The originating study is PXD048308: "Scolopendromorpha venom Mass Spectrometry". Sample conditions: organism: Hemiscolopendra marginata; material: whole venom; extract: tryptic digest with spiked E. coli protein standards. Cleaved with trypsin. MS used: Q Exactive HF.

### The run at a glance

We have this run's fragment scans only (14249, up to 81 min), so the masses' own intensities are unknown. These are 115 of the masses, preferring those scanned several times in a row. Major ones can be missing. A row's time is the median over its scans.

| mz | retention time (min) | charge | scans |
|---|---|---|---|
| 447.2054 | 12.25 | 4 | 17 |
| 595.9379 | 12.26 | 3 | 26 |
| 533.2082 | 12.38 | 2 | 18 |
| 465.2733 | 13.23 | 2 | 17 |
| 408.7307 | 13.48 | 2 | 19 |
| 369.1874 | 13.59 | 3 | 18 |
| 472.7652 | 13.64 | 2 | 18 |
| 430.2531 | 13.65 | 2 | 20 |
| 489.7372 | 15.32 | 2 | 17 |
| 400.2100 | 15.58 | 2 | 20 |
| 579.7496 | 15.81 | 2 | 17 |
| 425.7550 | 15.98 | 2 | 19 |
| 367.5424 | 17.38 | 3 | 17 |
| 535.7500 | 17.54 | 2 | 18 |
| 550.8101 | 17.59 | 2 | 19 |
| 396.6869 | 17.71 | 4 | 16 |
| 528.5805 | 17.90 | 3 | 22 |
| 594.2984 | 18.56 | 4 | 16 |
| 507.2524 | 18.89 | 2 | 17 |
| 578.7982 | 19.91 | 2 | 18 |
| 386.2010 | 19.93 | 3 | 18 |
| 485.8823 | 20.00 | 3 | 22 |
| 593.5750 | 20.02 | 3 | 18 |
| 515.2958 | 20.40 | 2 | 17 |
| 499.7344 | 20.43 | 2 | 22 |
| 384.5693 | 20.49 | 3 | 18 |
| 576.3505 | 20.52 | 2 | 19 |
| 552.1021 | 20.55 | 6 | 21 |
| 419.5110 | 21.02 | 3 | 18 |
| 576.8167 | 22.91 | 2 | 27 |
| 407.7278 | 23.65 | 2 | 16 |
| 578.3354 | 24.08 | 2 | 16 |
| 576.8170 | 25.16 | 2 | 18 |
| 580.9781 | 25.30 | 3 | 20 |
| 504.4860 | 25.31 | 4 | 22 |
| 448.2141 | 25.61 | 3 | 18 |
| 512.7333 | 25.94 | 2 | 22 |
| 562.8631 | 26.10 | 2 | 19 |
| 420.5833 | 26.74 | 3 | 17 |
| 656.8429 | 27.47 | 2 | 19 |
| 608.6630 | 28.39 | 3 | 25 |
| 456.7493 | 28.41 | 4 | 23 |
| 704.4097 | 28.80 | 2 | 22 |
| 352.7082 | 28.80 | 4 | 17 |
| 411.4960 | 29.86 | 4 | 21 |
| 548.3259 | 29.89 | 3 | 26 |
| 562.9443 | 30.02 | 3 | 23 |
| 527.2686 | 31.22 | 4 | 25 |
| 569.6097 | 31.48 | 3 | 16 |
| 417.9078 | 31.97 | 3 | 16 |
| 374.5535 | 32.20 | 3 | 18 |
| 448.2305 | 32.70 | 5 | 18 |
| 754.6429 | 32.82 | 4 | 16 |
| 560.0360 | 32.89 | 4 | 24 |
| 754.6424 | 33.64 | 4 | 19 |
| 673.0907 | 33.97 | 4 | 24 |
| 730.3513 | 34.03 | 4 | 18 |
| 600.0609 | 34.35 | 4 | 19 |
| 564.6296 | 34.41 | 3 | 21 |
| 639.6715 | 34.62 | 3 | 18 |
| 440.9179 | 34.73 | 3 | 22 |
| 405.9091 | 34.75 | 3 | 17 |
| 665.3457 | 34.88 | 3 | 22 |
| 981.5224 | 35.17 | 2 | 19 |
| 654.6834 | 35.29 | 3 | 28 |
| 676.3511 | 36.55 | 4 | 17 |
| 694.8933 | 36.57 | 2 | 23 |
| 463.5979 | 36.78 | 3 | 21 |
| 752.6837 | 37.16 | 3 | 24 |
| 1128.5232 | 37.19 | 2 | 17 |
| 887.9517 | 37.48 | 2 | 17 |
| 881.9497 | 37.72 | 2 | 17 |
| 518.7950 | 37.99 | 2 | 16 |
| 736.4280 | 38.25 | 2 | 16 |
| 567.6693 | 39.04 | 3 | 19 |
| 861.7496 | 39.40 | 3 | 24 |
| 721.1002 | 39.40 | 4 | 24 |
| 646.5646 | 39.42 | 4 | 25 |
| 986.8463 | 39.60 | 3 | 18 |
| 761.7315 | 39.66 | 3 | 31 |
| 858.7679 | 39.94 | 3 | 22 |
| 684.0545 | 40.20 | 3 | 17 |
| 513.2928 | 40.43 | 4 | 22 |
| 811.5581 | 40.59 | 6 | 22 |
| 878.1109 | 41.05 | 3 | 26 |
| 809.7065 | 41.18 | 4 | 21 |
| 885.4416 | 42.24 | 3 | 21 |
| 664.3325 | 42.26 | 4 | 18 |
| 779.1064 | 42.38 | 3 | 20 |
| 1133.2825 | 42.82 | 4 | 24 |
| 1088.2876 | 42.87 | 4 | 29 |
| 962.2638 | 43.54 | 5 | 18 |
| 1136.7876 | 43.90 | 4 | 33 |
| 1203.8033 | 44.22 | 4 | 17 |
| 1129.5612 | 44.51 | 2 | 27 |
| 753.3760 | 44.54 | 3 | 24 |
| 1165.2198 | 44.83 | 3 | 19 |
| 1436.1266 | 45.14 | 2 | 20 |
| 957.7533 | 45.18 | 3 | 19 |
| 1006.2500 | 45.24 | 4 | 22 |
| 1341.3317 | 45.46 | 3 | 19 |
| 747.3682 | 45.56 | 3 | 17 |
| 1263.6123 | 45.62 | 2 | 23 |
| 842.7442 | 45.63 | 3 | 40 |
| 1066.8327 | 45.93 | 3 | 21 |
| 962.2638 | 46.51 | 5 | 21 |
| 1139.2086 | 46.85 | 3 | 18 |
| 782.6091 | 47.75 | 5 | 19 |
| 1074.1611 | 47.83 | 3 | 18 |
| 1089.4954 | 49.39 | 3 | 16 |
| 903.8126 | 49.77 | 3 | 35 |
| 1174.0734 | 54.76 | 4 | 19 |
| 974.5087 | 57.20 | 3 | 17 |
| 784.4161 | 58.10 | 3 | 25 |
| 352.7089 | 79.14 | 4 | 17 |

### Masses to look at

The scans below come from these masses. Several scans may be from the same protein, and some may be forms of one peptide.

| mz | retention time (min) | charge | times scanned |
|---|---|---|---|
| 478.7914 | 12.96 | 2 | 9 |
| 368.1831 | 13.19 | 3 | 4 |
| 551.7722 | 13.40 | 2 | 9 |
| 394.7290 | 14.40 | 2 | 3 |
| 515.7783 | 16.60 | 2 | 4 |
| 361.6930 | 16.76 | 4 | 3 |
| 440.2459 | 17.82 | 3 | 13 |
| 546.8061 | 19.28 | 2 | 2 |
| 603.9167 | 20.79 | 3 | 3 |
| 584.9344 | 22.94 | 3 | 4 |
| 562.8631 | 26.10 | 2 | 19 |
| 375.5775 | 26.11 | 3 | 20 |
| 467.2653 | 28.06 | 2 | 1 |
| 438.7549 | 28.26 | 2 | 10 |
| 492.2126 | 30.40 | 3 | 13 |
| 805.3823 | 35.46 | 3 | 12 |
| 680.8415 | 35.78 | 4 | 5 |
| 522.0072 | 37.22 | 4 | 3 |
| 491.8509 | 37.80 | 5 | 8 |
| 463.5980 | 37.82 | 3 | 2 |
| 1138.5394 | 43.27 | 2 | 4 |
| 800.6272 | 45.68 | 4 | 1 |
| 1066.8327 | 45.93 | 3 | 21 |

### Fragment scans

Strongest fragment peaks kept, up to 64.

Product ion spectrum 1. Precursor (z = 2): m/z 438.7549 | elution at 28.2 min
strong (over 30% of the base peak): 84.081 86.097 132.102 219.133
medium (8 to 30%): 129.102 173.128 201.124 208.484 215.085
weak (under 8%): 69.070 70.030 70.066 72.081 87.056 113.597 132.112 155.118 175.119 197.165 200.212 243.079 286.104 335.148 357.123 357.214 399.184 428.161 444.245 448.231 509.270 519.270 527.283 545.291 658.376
What it could be:
1. KLDSTISL - 99%
From: SLPTX16 (A0A646QCL1, Hemiscolopendra marginata)
Annotated peaks:
* 84.08 = K-NH3 immonium
* 86.10 = L/I immonium
* 132.10 = y1+
* 201.12 = y2-H2O+
* 219.13 = y2+
* 357.21 = b3+
* 444.25 = b4+
* 527.28 = b5-H2O+
* 545.29 = b5+
* 658.38 = b6+

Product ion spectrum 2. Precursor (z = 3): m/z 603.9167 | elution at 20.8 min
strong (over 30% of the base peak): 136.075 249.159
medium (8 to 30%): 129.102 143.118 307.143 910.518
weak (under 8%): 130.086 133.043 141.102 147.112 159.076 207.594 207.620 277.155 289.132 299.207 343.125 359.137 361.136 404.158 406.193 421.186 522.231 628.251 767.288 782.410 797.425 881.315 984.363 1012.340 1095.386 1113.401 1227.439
What it could be:
1. YIYDNRDGC[Carbamidomethyl]MTNC[Carbamidomethyl]K - 90%
From: SLPTX10 (A0A646QDC6, Hemiscolopendra marginata)
Annotated peaks:
* 129.10 = y1-H2O+
* 130.09 = y1-NH3+
* 133.04 = C(cam) immonium
* 136.08 = Y immonium
* 147.11 = y1+
* 249.16 = a2+
* 277.16 = b2+
* 289.13 = y2-H2O+
* 307.14 = y2+
* 404.16 = y3-NH3+
* 421.19 = y3+
* 522.23 = y4+
* 628.25 = y10++
* 767.29 = y12++

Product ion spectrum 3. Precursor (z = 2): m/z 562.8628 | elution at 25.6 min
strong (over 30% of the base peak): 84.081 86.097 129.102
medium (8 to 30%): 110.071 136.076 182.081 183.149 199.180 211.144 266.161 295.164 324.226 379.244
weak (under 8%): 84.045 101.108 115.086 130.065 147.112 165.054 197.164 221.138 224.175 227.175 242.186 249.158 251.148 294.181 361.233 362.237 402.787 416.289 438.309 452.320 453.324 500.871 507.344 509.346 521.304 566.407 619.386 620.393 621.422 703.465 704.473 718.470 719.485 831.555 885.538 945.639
What it could be:
1. KIHKPILLY - 99%
From: Venom protein (A0A646QCB0, Hemiscolopendra marginata)
Annotated peaks:
* 84.08 = K-NH3 immonium
* 86.10 = L/I immonium
* 101.11 = a1+
* 110.07 = H immonium
* 136.08 = Y immonium
* 182.08 = y1+
* 224.18 = b2-H2O+
* 242.19 = b2+
* 295.16 = y2+
* 324.23 = int. PIL
* 361.23 = b3-H2O+
* 379.24 = b3+
* 452.32 = int. KPIL
* 507.34 = b4+

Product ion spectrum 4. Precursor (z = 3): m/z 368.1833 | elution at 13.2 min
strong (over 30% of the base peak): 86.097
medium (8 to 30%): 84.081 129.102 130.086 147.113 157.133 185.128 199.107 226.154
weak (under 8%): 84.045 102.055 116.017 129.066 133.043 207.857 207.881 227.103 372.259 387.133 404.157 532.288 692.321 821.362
What it could be:
1. LAPEC[Carbamidomethyl]C[Carbamidomethyl]PKK - 99%
From: SLPTX10 (A0A646QF41, Hemiscolopendra marginata)
Annotated peaks:
* 84.05 = E-H2O immonium
* 84.08 = K-NH3 immonium
* 86.10 = L/I immonium
* 102.06 = E immonium
* 129.10 = y1-H2O+
* 130.09 = y1-NH3+
* 133.04 = C(cam) immonium
* 147.11 = y1+
* 157.13 = a2+
* 185.13 = b2+
* 199.11 = int. PE-CO
* 226.15 = int. PK
* 227.10 = int. PE
* 372.26 = y3+
* 387.13 = int. PEC[Carbamidomethyl]
* 532.29 = y4+
* 692.32 = y5+
* 821.36 = y6+

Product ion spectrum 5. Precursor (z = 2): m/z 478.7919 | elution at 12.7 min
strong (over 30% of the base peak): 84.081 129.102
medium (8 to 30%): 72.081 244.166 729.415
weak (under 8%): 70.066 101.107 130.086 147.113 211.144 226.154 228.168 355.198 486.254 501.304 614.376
What it could be:
1. VKDLKEPK - 99%
From: SLPTX10 (A0A646QDC6, Hemiscolopendra marginata)
Annotated peaks:
* 70.07 = P immonium
* 72.08 = V immonium
* 84.08 = K-NH3 immonium
* 101.11 = K immonium
* 129.10 = y1-H2O+
* 130.09 = y1-NH3+
* 147.11 = y1+
* 211.14 = b2-NH3+
* 226.15 = y2-H2O+
* 228.17 = b2+
* 244.17 = y2+
* 355.20 = y3-H2O+
* 486.25 = int. DLKE
* 501.30 = y4+
* 729.42 = y6+

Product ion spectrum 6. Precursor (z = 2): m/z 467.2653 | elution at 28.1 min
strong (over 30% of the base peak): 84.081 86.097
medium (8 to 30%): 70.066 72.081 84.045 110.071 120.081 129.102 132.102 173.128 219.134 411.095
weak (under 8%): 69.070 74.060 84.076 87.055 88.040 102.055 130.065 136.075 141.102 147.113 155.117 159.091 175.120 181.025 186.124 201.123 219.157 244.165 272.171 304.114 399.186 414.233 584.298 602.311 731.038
Relative to scan 1, the neutral mass is about 57.02 Da heavier. Recurring here: that scan's y1+ and y2+. Shifted by that mass: scan 1's b3+ to 414.23, b5+ to 602.31.
What it could be:
1. [Carbamidomethyl]-KLDSTISL - 60%
2. KLD[Carbamidomethyl]STISL - 15%
3. K[Carbamidomethyl]LDSTISL - 15%
The peaks do not settle the modification site.
From: SLPTX16 (A0A646QCL1, Hemiscolopendra marginata)
Annotated peaks (first sequence):
* 74.06 = T immonium
* 84.08 = K-NH3 immonium
* 86.10 = L/I immonium
* 88.04 = D immonium
* 132.10 = y1+
* 186.12 = b1+
* 201.12 = y2-H2O+
* 219.13 = y2+
* 304.11 = int. DST
* 414.23 = b3+
* 584.30 = b5-H2O+
* 602.31 = b5+

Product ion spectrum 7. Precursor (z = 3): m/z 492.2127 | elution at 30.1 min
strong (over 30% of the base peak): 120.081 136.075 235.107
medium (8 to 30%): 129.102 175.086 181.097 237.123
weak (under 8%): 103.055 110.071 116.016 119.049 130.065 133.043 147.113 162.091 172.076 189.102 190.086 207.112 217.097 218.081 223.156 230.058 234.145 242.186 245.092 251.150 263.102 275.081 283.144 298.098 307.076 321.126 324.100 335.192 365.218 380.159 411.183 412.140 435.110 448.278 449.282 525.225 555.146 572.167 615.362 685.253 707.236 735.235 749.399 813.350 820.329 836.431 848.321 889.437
What it could be:
1. DFYC[Carbamidomethyl]NC[Carbamidomethyl]HIKFA - 99%
From: SLPTX15 (A0A646QDX6, Hemiscolopendra marginata)
Annotated peaks:
* 110.07 = H immonium
* 120.08 = F immonium
* 133.04 = C(cam) immonium
* 136.08 = Y immonium
* 223.16 = int. HI-CO
* 235.11 = a2+
* 237.12 = y2+
* 242.19 = int. IK
* 245.09 = b2-H2O+
* 251.15 = int. HI
* 263.10 = b2+
* 275.08 = int. C[Carbamidomethyl]N
* 298.10 = int. C[Carbamidomethyl]H
* 324.10 = int. YC[Carbamidomethyl]
* 365.22 = y3+
* 411.18 = int. C[Carbamidomethyl]HI
* 412.14 = int. NC[Carbamidomethyl]H
* 435.11 = int. C[Carbamidomethyl]NC[Carbamidomethyl]
* 525.23 = int. NC[Carbamidomethyl]HI
* 572.17 = int. C[Carbamidomethyl]NC[Carbamidomethyl]H
* 615.36 = y5+
* 889.44 = y7+

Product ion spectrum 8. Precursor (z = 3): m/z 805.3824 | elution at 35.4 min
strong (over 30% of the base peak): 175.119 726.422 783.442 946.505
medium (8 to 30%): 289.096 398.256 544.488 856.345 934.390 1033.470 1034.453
What it could be:
1. NADDRQAYVFC[Carbamidomethyl]QYGPGGNILR - 90%
From: Cysteine-rich venom protein (A0A646QI70, Hemiscolopendra marginata)
Annotated peaks:
* 175.12 = y1+
* 289.10 = int. C[Carbamidomethyl]Q
* 726.42 = y7+
* 783.44 = y8+
* 934.39 = b8+
* 946.51 = y9+
* 1033.47 = b9+

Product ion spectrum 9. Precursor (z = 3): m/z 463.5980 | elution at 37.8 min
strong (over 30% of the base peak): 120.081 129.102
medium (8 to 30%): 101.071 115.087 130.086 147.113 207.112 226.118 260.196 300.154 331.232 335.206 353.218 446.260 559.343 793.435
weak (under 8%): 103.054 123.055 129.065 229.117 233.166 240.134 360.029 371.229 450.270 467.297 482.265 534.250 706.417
What it could be:
1. EKLPQSFLDALK - 99%
From: SLPTX10 (A0A646QF41, Hemiscolopendra marginata)
Annotated peaks:
* 101.07 = Q immonium
* 120.08 = F immonium
* 129.10 = y1-H2O+
* 130.09 = y1-NH3+
* 147.11 = y1+
* 226.12 = int. PQ
* 229.12 = int. LD
* 240.13 = b2-H2O+
* 260.20 = y2+
* 300.15 = int. LDA
* 331.23 = y3+
* 353.22 = b3-H2O+
* 371.23 = b3+
* 446.26 = y4+
* 450.27 = b4-H2O+
* 467.30 = int. KLPQ
* 559.34 = y5+
* 706.42 = y6+
* 793.44 = y7+

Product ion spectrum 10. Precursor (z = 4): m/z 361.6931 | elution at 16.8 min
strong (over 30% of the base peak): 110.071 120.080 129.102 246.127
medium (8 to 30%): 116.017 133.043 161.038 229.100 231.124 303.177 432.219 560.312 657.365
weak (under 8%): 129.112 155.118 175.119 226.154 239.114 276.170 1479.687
What it could be:
1. C[Carbamidomethyl]IFKHTPKEQR - 99%
From: Cysteine-rich venom protein (A0A646QI70, Hemiscolopendra marginata)
Annotated peaks:
* 110.07 = H immonium
* 120.08 = F immonium
* 129.11 = R immonium
* 133.04 = a1+
* 175.12 = y1+
* 226.15 = int. PK
* 239.11 = int. HT
* 246.13 = a2+
* 276.17 = int. FK
* 303.18 = y2+
* 432.22 = y3+
* 560.31 = y4+
* 657.37 = y5+

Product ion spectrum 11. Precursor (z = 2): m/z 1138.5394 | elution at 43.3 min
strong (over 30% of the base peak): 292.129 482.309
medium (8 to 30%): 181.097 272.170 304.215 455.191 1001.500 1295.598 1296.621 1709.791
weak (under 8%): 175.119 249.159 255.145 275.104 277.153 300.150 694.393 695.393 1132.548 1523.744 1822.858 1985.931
What it could be:
1. YQYLGENIYMGSYPDPIPR - 99%
From: Cysteine-rich venom protein (A0A646QI70, Hemiscolopendra marginata)
Annotated peaks:
* 175.12 = y1+
* 249.16 = int. YL-CO
* 255.15 = y2-NH3+
* 272.17 = y2+
* 275.10 = b2-NH3+
* 277.15 = int. YL
* 292.13 = b2+
* 455.19 = b3+
* 482.31 = y4+
* 694.39 = y6+
* 1001.50 = y9+
* 1132.55 = y10+
* 1295.60 = y11+

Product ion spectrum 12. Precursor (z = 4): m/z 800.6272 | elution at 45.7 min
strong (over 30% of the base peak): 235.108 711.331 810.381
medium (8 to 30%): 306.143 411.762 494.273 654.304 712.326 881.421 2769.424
What it could be:
1. SFASPGGPMIGHYTQVAWAETEAVGC[Carbamidomethyl]GYVR picked at isotope +1 - 60%
From: Cysteine-rich venom protein (A0A646QI70, Hemiscolopendra marginata), if the peptide is right
Annotated peaks:
* 235.11 = b2+
* 306.14 = b3+
* 494.27 = y4+
* 654.30 = y5+
* 711.33 = y6+
* 810.38 = y7+
* 881.42 = y8+

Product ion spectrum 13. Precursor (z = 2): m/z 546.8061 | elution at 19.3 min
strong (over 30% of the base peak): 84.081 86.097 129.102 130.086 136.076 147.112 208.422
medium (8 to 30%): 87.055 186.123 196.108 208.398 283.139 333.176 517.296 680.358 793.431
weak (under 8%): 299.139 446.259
What it could be:
1. NGKLYAIGEK - 99%
From: SLPTX16 (A0A646QCL1, Hemiscolopendra marginata)
Annotated peaks:
* 84.08 = K-NH3 immonium
* 86.10 = L/I immonium
* 87.06 = a1+
* 129.10 = y1-H2O+
* 130.09 = y1-NH3+
* 136.08 = Y immonium
* 147.11 = y1+
* 186.12 = int. GK
* 283.14 = b3-NH3+
* 333.18 = y3+
* 446.26 = y4+
* 517.30 = y5+
* 680.36 = y6+

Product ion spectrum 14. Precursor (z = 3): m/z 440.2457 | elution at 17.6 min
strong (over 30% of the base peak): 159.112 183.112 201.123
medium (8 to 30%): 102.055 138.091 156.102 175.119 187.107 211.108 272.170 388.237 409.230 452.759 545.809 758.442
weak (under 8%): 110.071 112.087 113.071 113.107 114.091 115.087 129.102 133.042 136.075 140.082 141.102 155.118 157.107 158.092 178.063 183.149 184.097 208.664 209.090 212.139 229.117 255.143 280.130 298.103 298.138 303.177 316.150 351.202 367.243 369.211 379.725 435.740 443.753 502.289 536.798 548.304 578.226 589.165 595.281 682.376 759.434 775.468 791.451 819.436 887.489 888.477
What it could be:
1. EVSVEPIRHPR - 99%
From: SLPTX15 (A0A646QDX6, Hemiscolopendra marginata)
Annotated peaks:
* 102.06 = a1+
* 110.07 = H immonium
* 112.09 = R-NH3 immonium
* 157.11 = y1-H2O+
* 158.09 = y1-NH3+
* 159.11 = int. VS-CO
* 175.12 = y1+
* 187.11 = int. VS
* 201.12 = a2+
* 211.11 = b2-H2O+
* 229.12 = b2+
* 255.14 = y2-NH3+
* 272.17 = y2+
* 298.14 = b3-H2O+
* 316.15 = b3+
* 367.24 = int. PIR
* 379.73 = y6-NH3++
* 388.24 = y6++
* 409.23 = y3+
* 443.75 = y7-H2O++
* 452.76 = y7++
* 502.29 = y8++
* 536.80 = y9-H2O++
* 545.81 = y9++
* 548.30 = y4-NH3+
* 758.44 = y6-NH3+
* 775.47 = y6+
* 887.49 = y7-NH3+

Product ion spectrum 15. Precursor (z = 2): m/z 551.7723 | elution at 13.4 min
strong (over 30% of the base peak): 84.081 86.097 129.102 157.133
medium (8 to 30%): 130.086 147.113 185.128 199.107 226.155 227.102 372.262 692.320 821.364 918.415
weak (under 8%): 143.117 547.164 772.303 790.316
The same neutral mass as scan 4, at another charge and at about the same time. Shared peaks include that scan's b2+, y1+, y3+, y5+ and y6+.
What it could be:
1. LAPEC[Carbamidomethyl]C[Carbamidomethyl]PKK - 99%
From: SLPTX10 (A0A646QF41, Hemiscolopendra marginata)
Annotated peaks:
* 84.08 = K-NH3 immonium
* 86.10 = L/I immonium
* 129.10 = y1-H2O+
* 130.09 = y1-NH3+
* 147.11 = y1+
* 157.13 = a2+
* 185.13 = b2+
* 199.11 = int. PE-CO
* 226.16 = int. PK
* 227.10 = int. PE
* 372.26 = y3+
* 547.16 = int. PEC[Carbamidomethyl]C[Carbamidomethyl]
* 692.32 = y5+
* 821.36 = y6+
* 918.42 = y7+

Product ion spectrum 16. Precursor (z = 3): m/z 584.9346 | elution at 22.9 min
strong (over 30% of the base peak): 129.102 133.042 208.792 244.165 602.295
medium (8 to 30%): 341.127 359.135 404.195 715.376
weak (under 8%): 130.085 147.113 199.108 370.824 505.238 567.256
What it could be:
1. SKC[Carbamidomethyl]MSNC[Carbamidomethyl]GLIPTC[Carbamidomethyl]PK - 90%
From: SLPTX10 (A0A646QF41, Hemiscolopendra marginata)
Annotated peaks:
* 129.10 = y1-H2O+
* 130.09 = y1-NH3+
* 133.04 = C(cam) immonium
* 147.11 = y1+
* 199.11 = b2-NH3+
* 244.17 = y2+
* 359.14 = b3-NH3+
* 404.20 = y3+
* 505.24 = y4+
* 602.30 = y5+
* 715.38 = y6+

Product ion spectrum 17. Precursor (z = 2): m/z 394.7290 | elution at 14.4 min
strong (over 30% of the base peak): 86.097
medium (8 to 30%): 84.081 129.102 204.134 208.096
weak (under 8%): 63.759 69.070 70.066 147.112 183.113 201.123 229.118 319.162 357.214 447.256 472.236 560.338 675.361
What it could be:
1. IDIKDGK - 99%
From: SLPTX16 (A0A646QCL1, Hemiscolopendra marginata)
Annotated peaks:
* 84.08 = K-NH3 immonium
* 86.10 = L/I immonium
* 129.10 = y1-H2O+
* 147.11 = y1+
* 201.12 = a2+
* 204.13 = y2+
* 229.12 = b2+
* 319.16 = y3+
* 357.21 = int. DIK
* 447.26 = y4+
* 560.34 = y5+
* 675.36 = y6+

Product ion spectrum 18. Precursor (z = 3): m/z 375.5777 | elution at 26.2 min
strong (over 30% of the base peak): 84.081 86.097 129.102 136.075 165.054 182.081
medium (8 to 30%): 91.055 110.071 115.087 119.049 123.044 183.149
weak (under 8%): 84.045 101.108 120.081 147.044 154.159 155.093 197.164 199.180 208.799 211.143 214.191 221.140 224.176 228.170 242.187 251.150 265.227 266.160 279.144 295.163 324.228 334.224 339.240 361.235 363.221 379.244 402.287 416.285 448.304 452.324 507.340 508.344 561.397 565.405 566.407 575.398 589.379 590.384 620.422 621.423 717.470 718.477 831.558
Same neutral mass as scan 3, at another charge. Shared peaks include that scan's b2+, b3+, b4+, y1+ and y2+.
What it could be:
1. KIHKPILLY - 99%
From: Venom protein (A0A646QCB0, Hemiscolopendra marginata)
Annotated peaks:
* 84.08 = K-NH3 immonium
* 86.10 = L/I immonium
* 101.11 = a1+
* 110.07 = H immonium
* 136.08 = Y immonium
* 182.08 = y1+
* 183.15 = int. PI-CO
* 211.14 = int. PI
* 214.19 = a2+
* 224.18 = b2-H2O+
* 242.19 = b2+
* 251.15 = int. IH
* 266.16 = int. HK
* 295.16 = y2+
* 324.23 = int. PIL
* 339.24 = int. KPI
* 361.24 = b3-H2O+
* 379.24 = b3+
* 452.32 = int. KPIL
* 507.34 = b4+
* 717.47 = b6+

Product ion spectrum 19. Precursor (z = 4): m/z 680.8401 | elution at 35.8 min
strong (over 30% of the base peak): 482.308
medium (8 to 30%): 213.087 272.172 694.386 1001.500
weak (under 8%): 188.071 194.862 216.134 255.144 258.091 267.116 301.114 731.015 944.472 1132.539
Compared with scan 11, the neutral mass is about 444.27 Da heavier. Recurring here: scan 11's y2+, y4+, y6+, y9+ and y10+.
What it could be:
1. KTSKYQYLGENIYMGSYPDPIPR - 90%
From: Cysteine-rich venom protein (A0A646QI70, Hemiscolopendra marginata)
Annotated peaks:
* 213.09 = int. PD
* 216.13 = int. SK
* 255.14 = y2-NH3+
* 272.17 = y2+
* 301.11 = int. GEN
* 482.31 = y4+
* 694.39 = y6+
* 944.47 = y8+
* 1001.50 = y9+
* 1132.54 = y10+

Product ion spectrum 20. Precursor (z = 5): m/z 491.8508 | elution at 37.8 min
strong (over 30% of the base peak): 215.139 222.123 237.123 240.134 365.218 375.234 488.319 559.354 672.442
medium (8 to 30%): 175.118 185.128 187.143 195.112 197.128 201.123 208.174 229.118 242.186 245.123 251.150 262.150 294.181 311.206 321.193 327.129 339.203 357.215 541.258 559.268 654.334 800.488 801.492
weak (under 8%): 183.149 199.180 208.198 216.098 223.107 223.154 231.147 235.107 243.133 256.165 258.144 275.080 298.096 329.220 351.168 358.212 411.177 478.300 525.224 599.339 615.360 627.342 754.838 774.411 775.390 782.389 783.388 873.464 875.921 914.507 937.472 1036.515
Relative to scan 7, this peptide measures about 980.60 Da heavier. The peaks in common include that scan's y2+, y3+ and y5+.
What it could be:
1. IEKVEILRDFYC[Carbamidomethyl]NC[Carbamidomethyl]HIKFA - 90%
From: SLPTX15 (A0A646QDX6, Hemiscolopendra marginata)
Annotated peaks:
* 215.14 = a2+
* 237.12 = y2+
* 243.13 = b2+
* 365.22 = y3+
* 478.30 = y4+
* 599.34 = b5+
* 615.36 = y5+
* 775.39 = y6+
Further peaks fit a co-eluting peptide: LTENTLQLAIISR (3+, m/z 491.29): y1+ 175.12, y2+ 262.15, y3+ 375.23, y4+ 488.32, b5+ 559.27, y5+ 559.35, y6+ 672.44

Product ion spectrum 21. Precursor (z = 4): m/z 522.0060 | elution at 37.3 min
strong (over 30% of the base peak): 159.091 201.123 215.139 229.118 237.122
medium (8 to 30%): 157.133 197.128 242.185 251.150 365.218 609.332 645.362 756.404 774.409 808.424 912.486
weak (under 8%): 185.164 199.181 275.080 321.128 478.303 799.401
Relative to scan 20, this peptide measures about 370.22 Da lighter. Recurring here: scan 20's y2+, y3+ and y4+. Moved by the same mass: scan 20's b5+ to 229.12 (b2+ here).
What it could be:
1. VEILRDFYC[Carbamidomethyl]NC[Carbamidomethyl]HIKFA - 90%
From: SLPTX15 (A0A646QDX6, Hemiscolopendra marginata)
Annotated peaks:
* 201.12 = a2+
* 229.12 = b2+
* 237.12 = y2+
* 242.19 = int. IK
* 251.15 = int. HI
* 275.08 = int. C[Carbamidomethyl]N
* 365.22 = y3+
* 478.30 = y4+

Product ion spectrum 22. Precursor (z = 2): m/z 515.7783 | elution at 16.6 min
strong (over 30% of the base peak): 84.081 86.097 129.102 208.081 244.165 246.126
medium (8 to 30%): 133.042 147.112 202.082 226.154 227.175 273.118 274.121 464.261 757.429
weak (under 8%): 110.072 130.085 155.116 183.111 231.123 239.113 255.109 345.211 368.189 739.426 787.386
What it could be:
1. C[Carbamidomethyl]IFKHTPK - 99%
From: Cysteine-rich venom protein (A0A646QI70, Hemiscolopendra marginata)
Annotated peaks:
* 84.08 = K-NH3 immonium
* 86.10 = L/I immonium
* 110.07 = H immonium
* 129.10 = y1-H2O+
* 130.09 = y1-NH3+
* 133.04 = a1+
* 147.11 = y1+
* 226.15 = y2-H2O+
* 239.11 = int. HT
* 244.17 = y2+
* 246.13 = a2+
* 274.12 = b2+
* 345.21 = y3+
* 464.26 = y4-H2O+
* 739.43 = y6-H2O+
* 757.43 = y6+
* 787.39 = b6+

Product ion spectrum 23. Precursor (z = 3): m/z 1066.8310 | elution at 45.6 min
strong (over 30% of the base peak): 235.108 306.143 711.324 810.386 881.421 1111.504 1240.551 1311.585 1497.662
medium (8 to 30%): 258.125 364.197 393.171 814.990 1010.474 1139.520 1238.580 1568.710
What it could be:
1. SFASPGGPMIGHYTQVAWAETEAVGC[Carbamidomethyl]GYVR - 90%
From: Cysteine-rich venom protein (A0A646QI70, Hemiscolopendra marginata)
Annotated peaks:
* 235.11 = b2+
* 306.14 = b3+
* 393.17 = b4+
* 711.32 = y6+
* 810.39 = y7+
* 881.42 = y8+
* 1010.47 = y9+
* 1111.50 = y10+
* 1139.52 = b12+
* 1240.55 = y11+
* 1311.59 = y12+
* 1497.66 = y13+
* 1568.71 = y14+

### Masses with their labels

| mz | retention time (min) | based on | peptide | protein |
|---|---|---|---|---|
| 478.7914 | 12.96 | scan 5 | VKDLKEPK | SLPTX10 (A0A646QDC6) |
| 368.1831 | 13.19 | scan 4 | LAPEC[Carbamidomethyl]C[Carbamidomethyl]PKK | SLPTX10 (A0A646QF41) |
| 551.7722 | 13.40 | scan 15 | LAPEC[Carbamidomethyl]C[Carbamidomethyl]PKK | SLPTX10 (A0A646QF41) |
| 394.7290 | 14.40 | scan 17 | IDIKDGK | SLPTX16 (A0A646QCL1) |
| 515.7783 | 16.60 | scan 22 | C[Carbamidomethyl]IFKHTPK | Cysteine-rich venom protein (A0A646QI70) |
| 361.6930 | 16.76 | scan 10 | C[Carbamidomethyl]IFKHTPKEQR | Cysteine-rich venom protein (A0A646QI70) |
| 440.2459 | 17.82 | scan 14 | EVSVEPIRHPR | SLPTX15 (A0A646QDX6) |
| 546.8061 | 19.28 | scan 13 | NGKLYAIGEK | SLPTX16 (A0A646QCL1) |
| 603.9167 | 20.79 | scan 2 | YIYDNRDGC[Carbamidomethyl]MTNC[Carbamidomethyl]K | SLPTX10 (A0A646QDC6) |
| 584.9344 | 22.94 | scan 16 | SKC[Carbamidomethyl]MSNC[Carbamidomethyl]GLIPTC[Carbamidomethyl]PK | SLPTX10 (A0A646QF41) |
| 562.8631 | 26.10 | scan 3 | KIHKPILLY | Venom protein (A0A646QCB0) |
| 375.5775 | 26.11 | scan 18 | KIHKPILLY | Venom protein (A0A646QCB0) |
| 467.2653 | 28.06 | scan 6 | [Carbamidomethyl]-KLDSTISL (site uncertain) | SLPTX16 (A0A646QCL1) |
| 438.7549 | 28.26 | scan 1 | KLDSTISL | SLPTX16 (A0A646QCL1) |
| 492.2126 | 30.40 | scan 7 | DFYC[Carbamidomethyl]NC[Carbamidomethyl]HIKFA | SLPTX15 (A0A646QDX6) |
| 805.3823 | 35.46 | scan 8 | NADDRQAYVFC[Carbamidomethyl]QYGPGGNILR | Cysteine-rich venom protein (A0A646QI70) |
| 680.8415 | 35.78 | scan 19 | KTSKYQYLGENIYMGSYPDPIPR | Cysteine-rich venom protein (A0A646QI70) |
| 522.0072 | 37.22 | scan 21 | VEILRDFYC[Carbamidomethyl]NC[Carbamidomethyl]HIKFA | SLPTX15 (A0A646QDX6) |
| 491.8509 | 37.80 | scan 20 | IEKVEILRDFYC[Carbamidomethyl]NC[Carbamidomethyl]HIKFA | SLPTX15 (A0A646QDX6) |
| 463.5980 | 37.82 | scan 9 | EKLPQSFLDALK | SLPTX10 (A0A646QF41) |
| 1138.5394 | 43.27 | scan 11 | YQYLGENIYMGSYPDPIPR | Cysteine-rich venom protein (A0A646QI70) |
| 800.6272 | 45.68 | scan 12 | SFASPGGPMIGHYTQVAWAETEAVGC[Carbamidomethyl]GYVR picked at isotope +1 (uncertain) | Cysteine-rich venom protein (A0A646QI70), if the peptide is right |
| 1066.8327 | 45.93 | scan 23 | SFASPGGPMIGHYTQVAWAETEAVGC[Carbamidomethyl]GYVR | Cysteine-rich venom protein (A0A646QI70) |

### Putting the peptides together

- Scans 1, 6, 13 and 17: 3 peptides of SLPTX16 (A0A646QCL1, Hemiscolopendra marginata). These scans cover residues 32-38, 43-52 and 110-117 of its 117 residues.
- Scans 2 and 5: 2 peptides of SLPTX10 (A0A646QDC6, Hemiscolopendra marginata). These scans cover residues 26-33 and 50-63 of its 99 residues.
- Scans 4, 9, 15 and 16: 3 peptides of SLPTX10 (A0A646QF41, Hemiscolopendra marginata). These scans cover residues 23-34 and 51-74 of its 80 residues.
- Scans 7, 14, 20 and 21: 4 peptides of SLPTX15 (A0A646QDX6, Hemiscolopendra marginata). These scans cover residues 24-34 and 58-76 of its 76 residues.
- Scans 8, 10, 11, 19, 22 and 23: 6 peptides of Cysteine-rich venom protein (A0A646QI70, Hemiscolopendra marginata). These scans cover residues 84-117 and 136-186 of its 212 residues. Scan 12 may belong here too.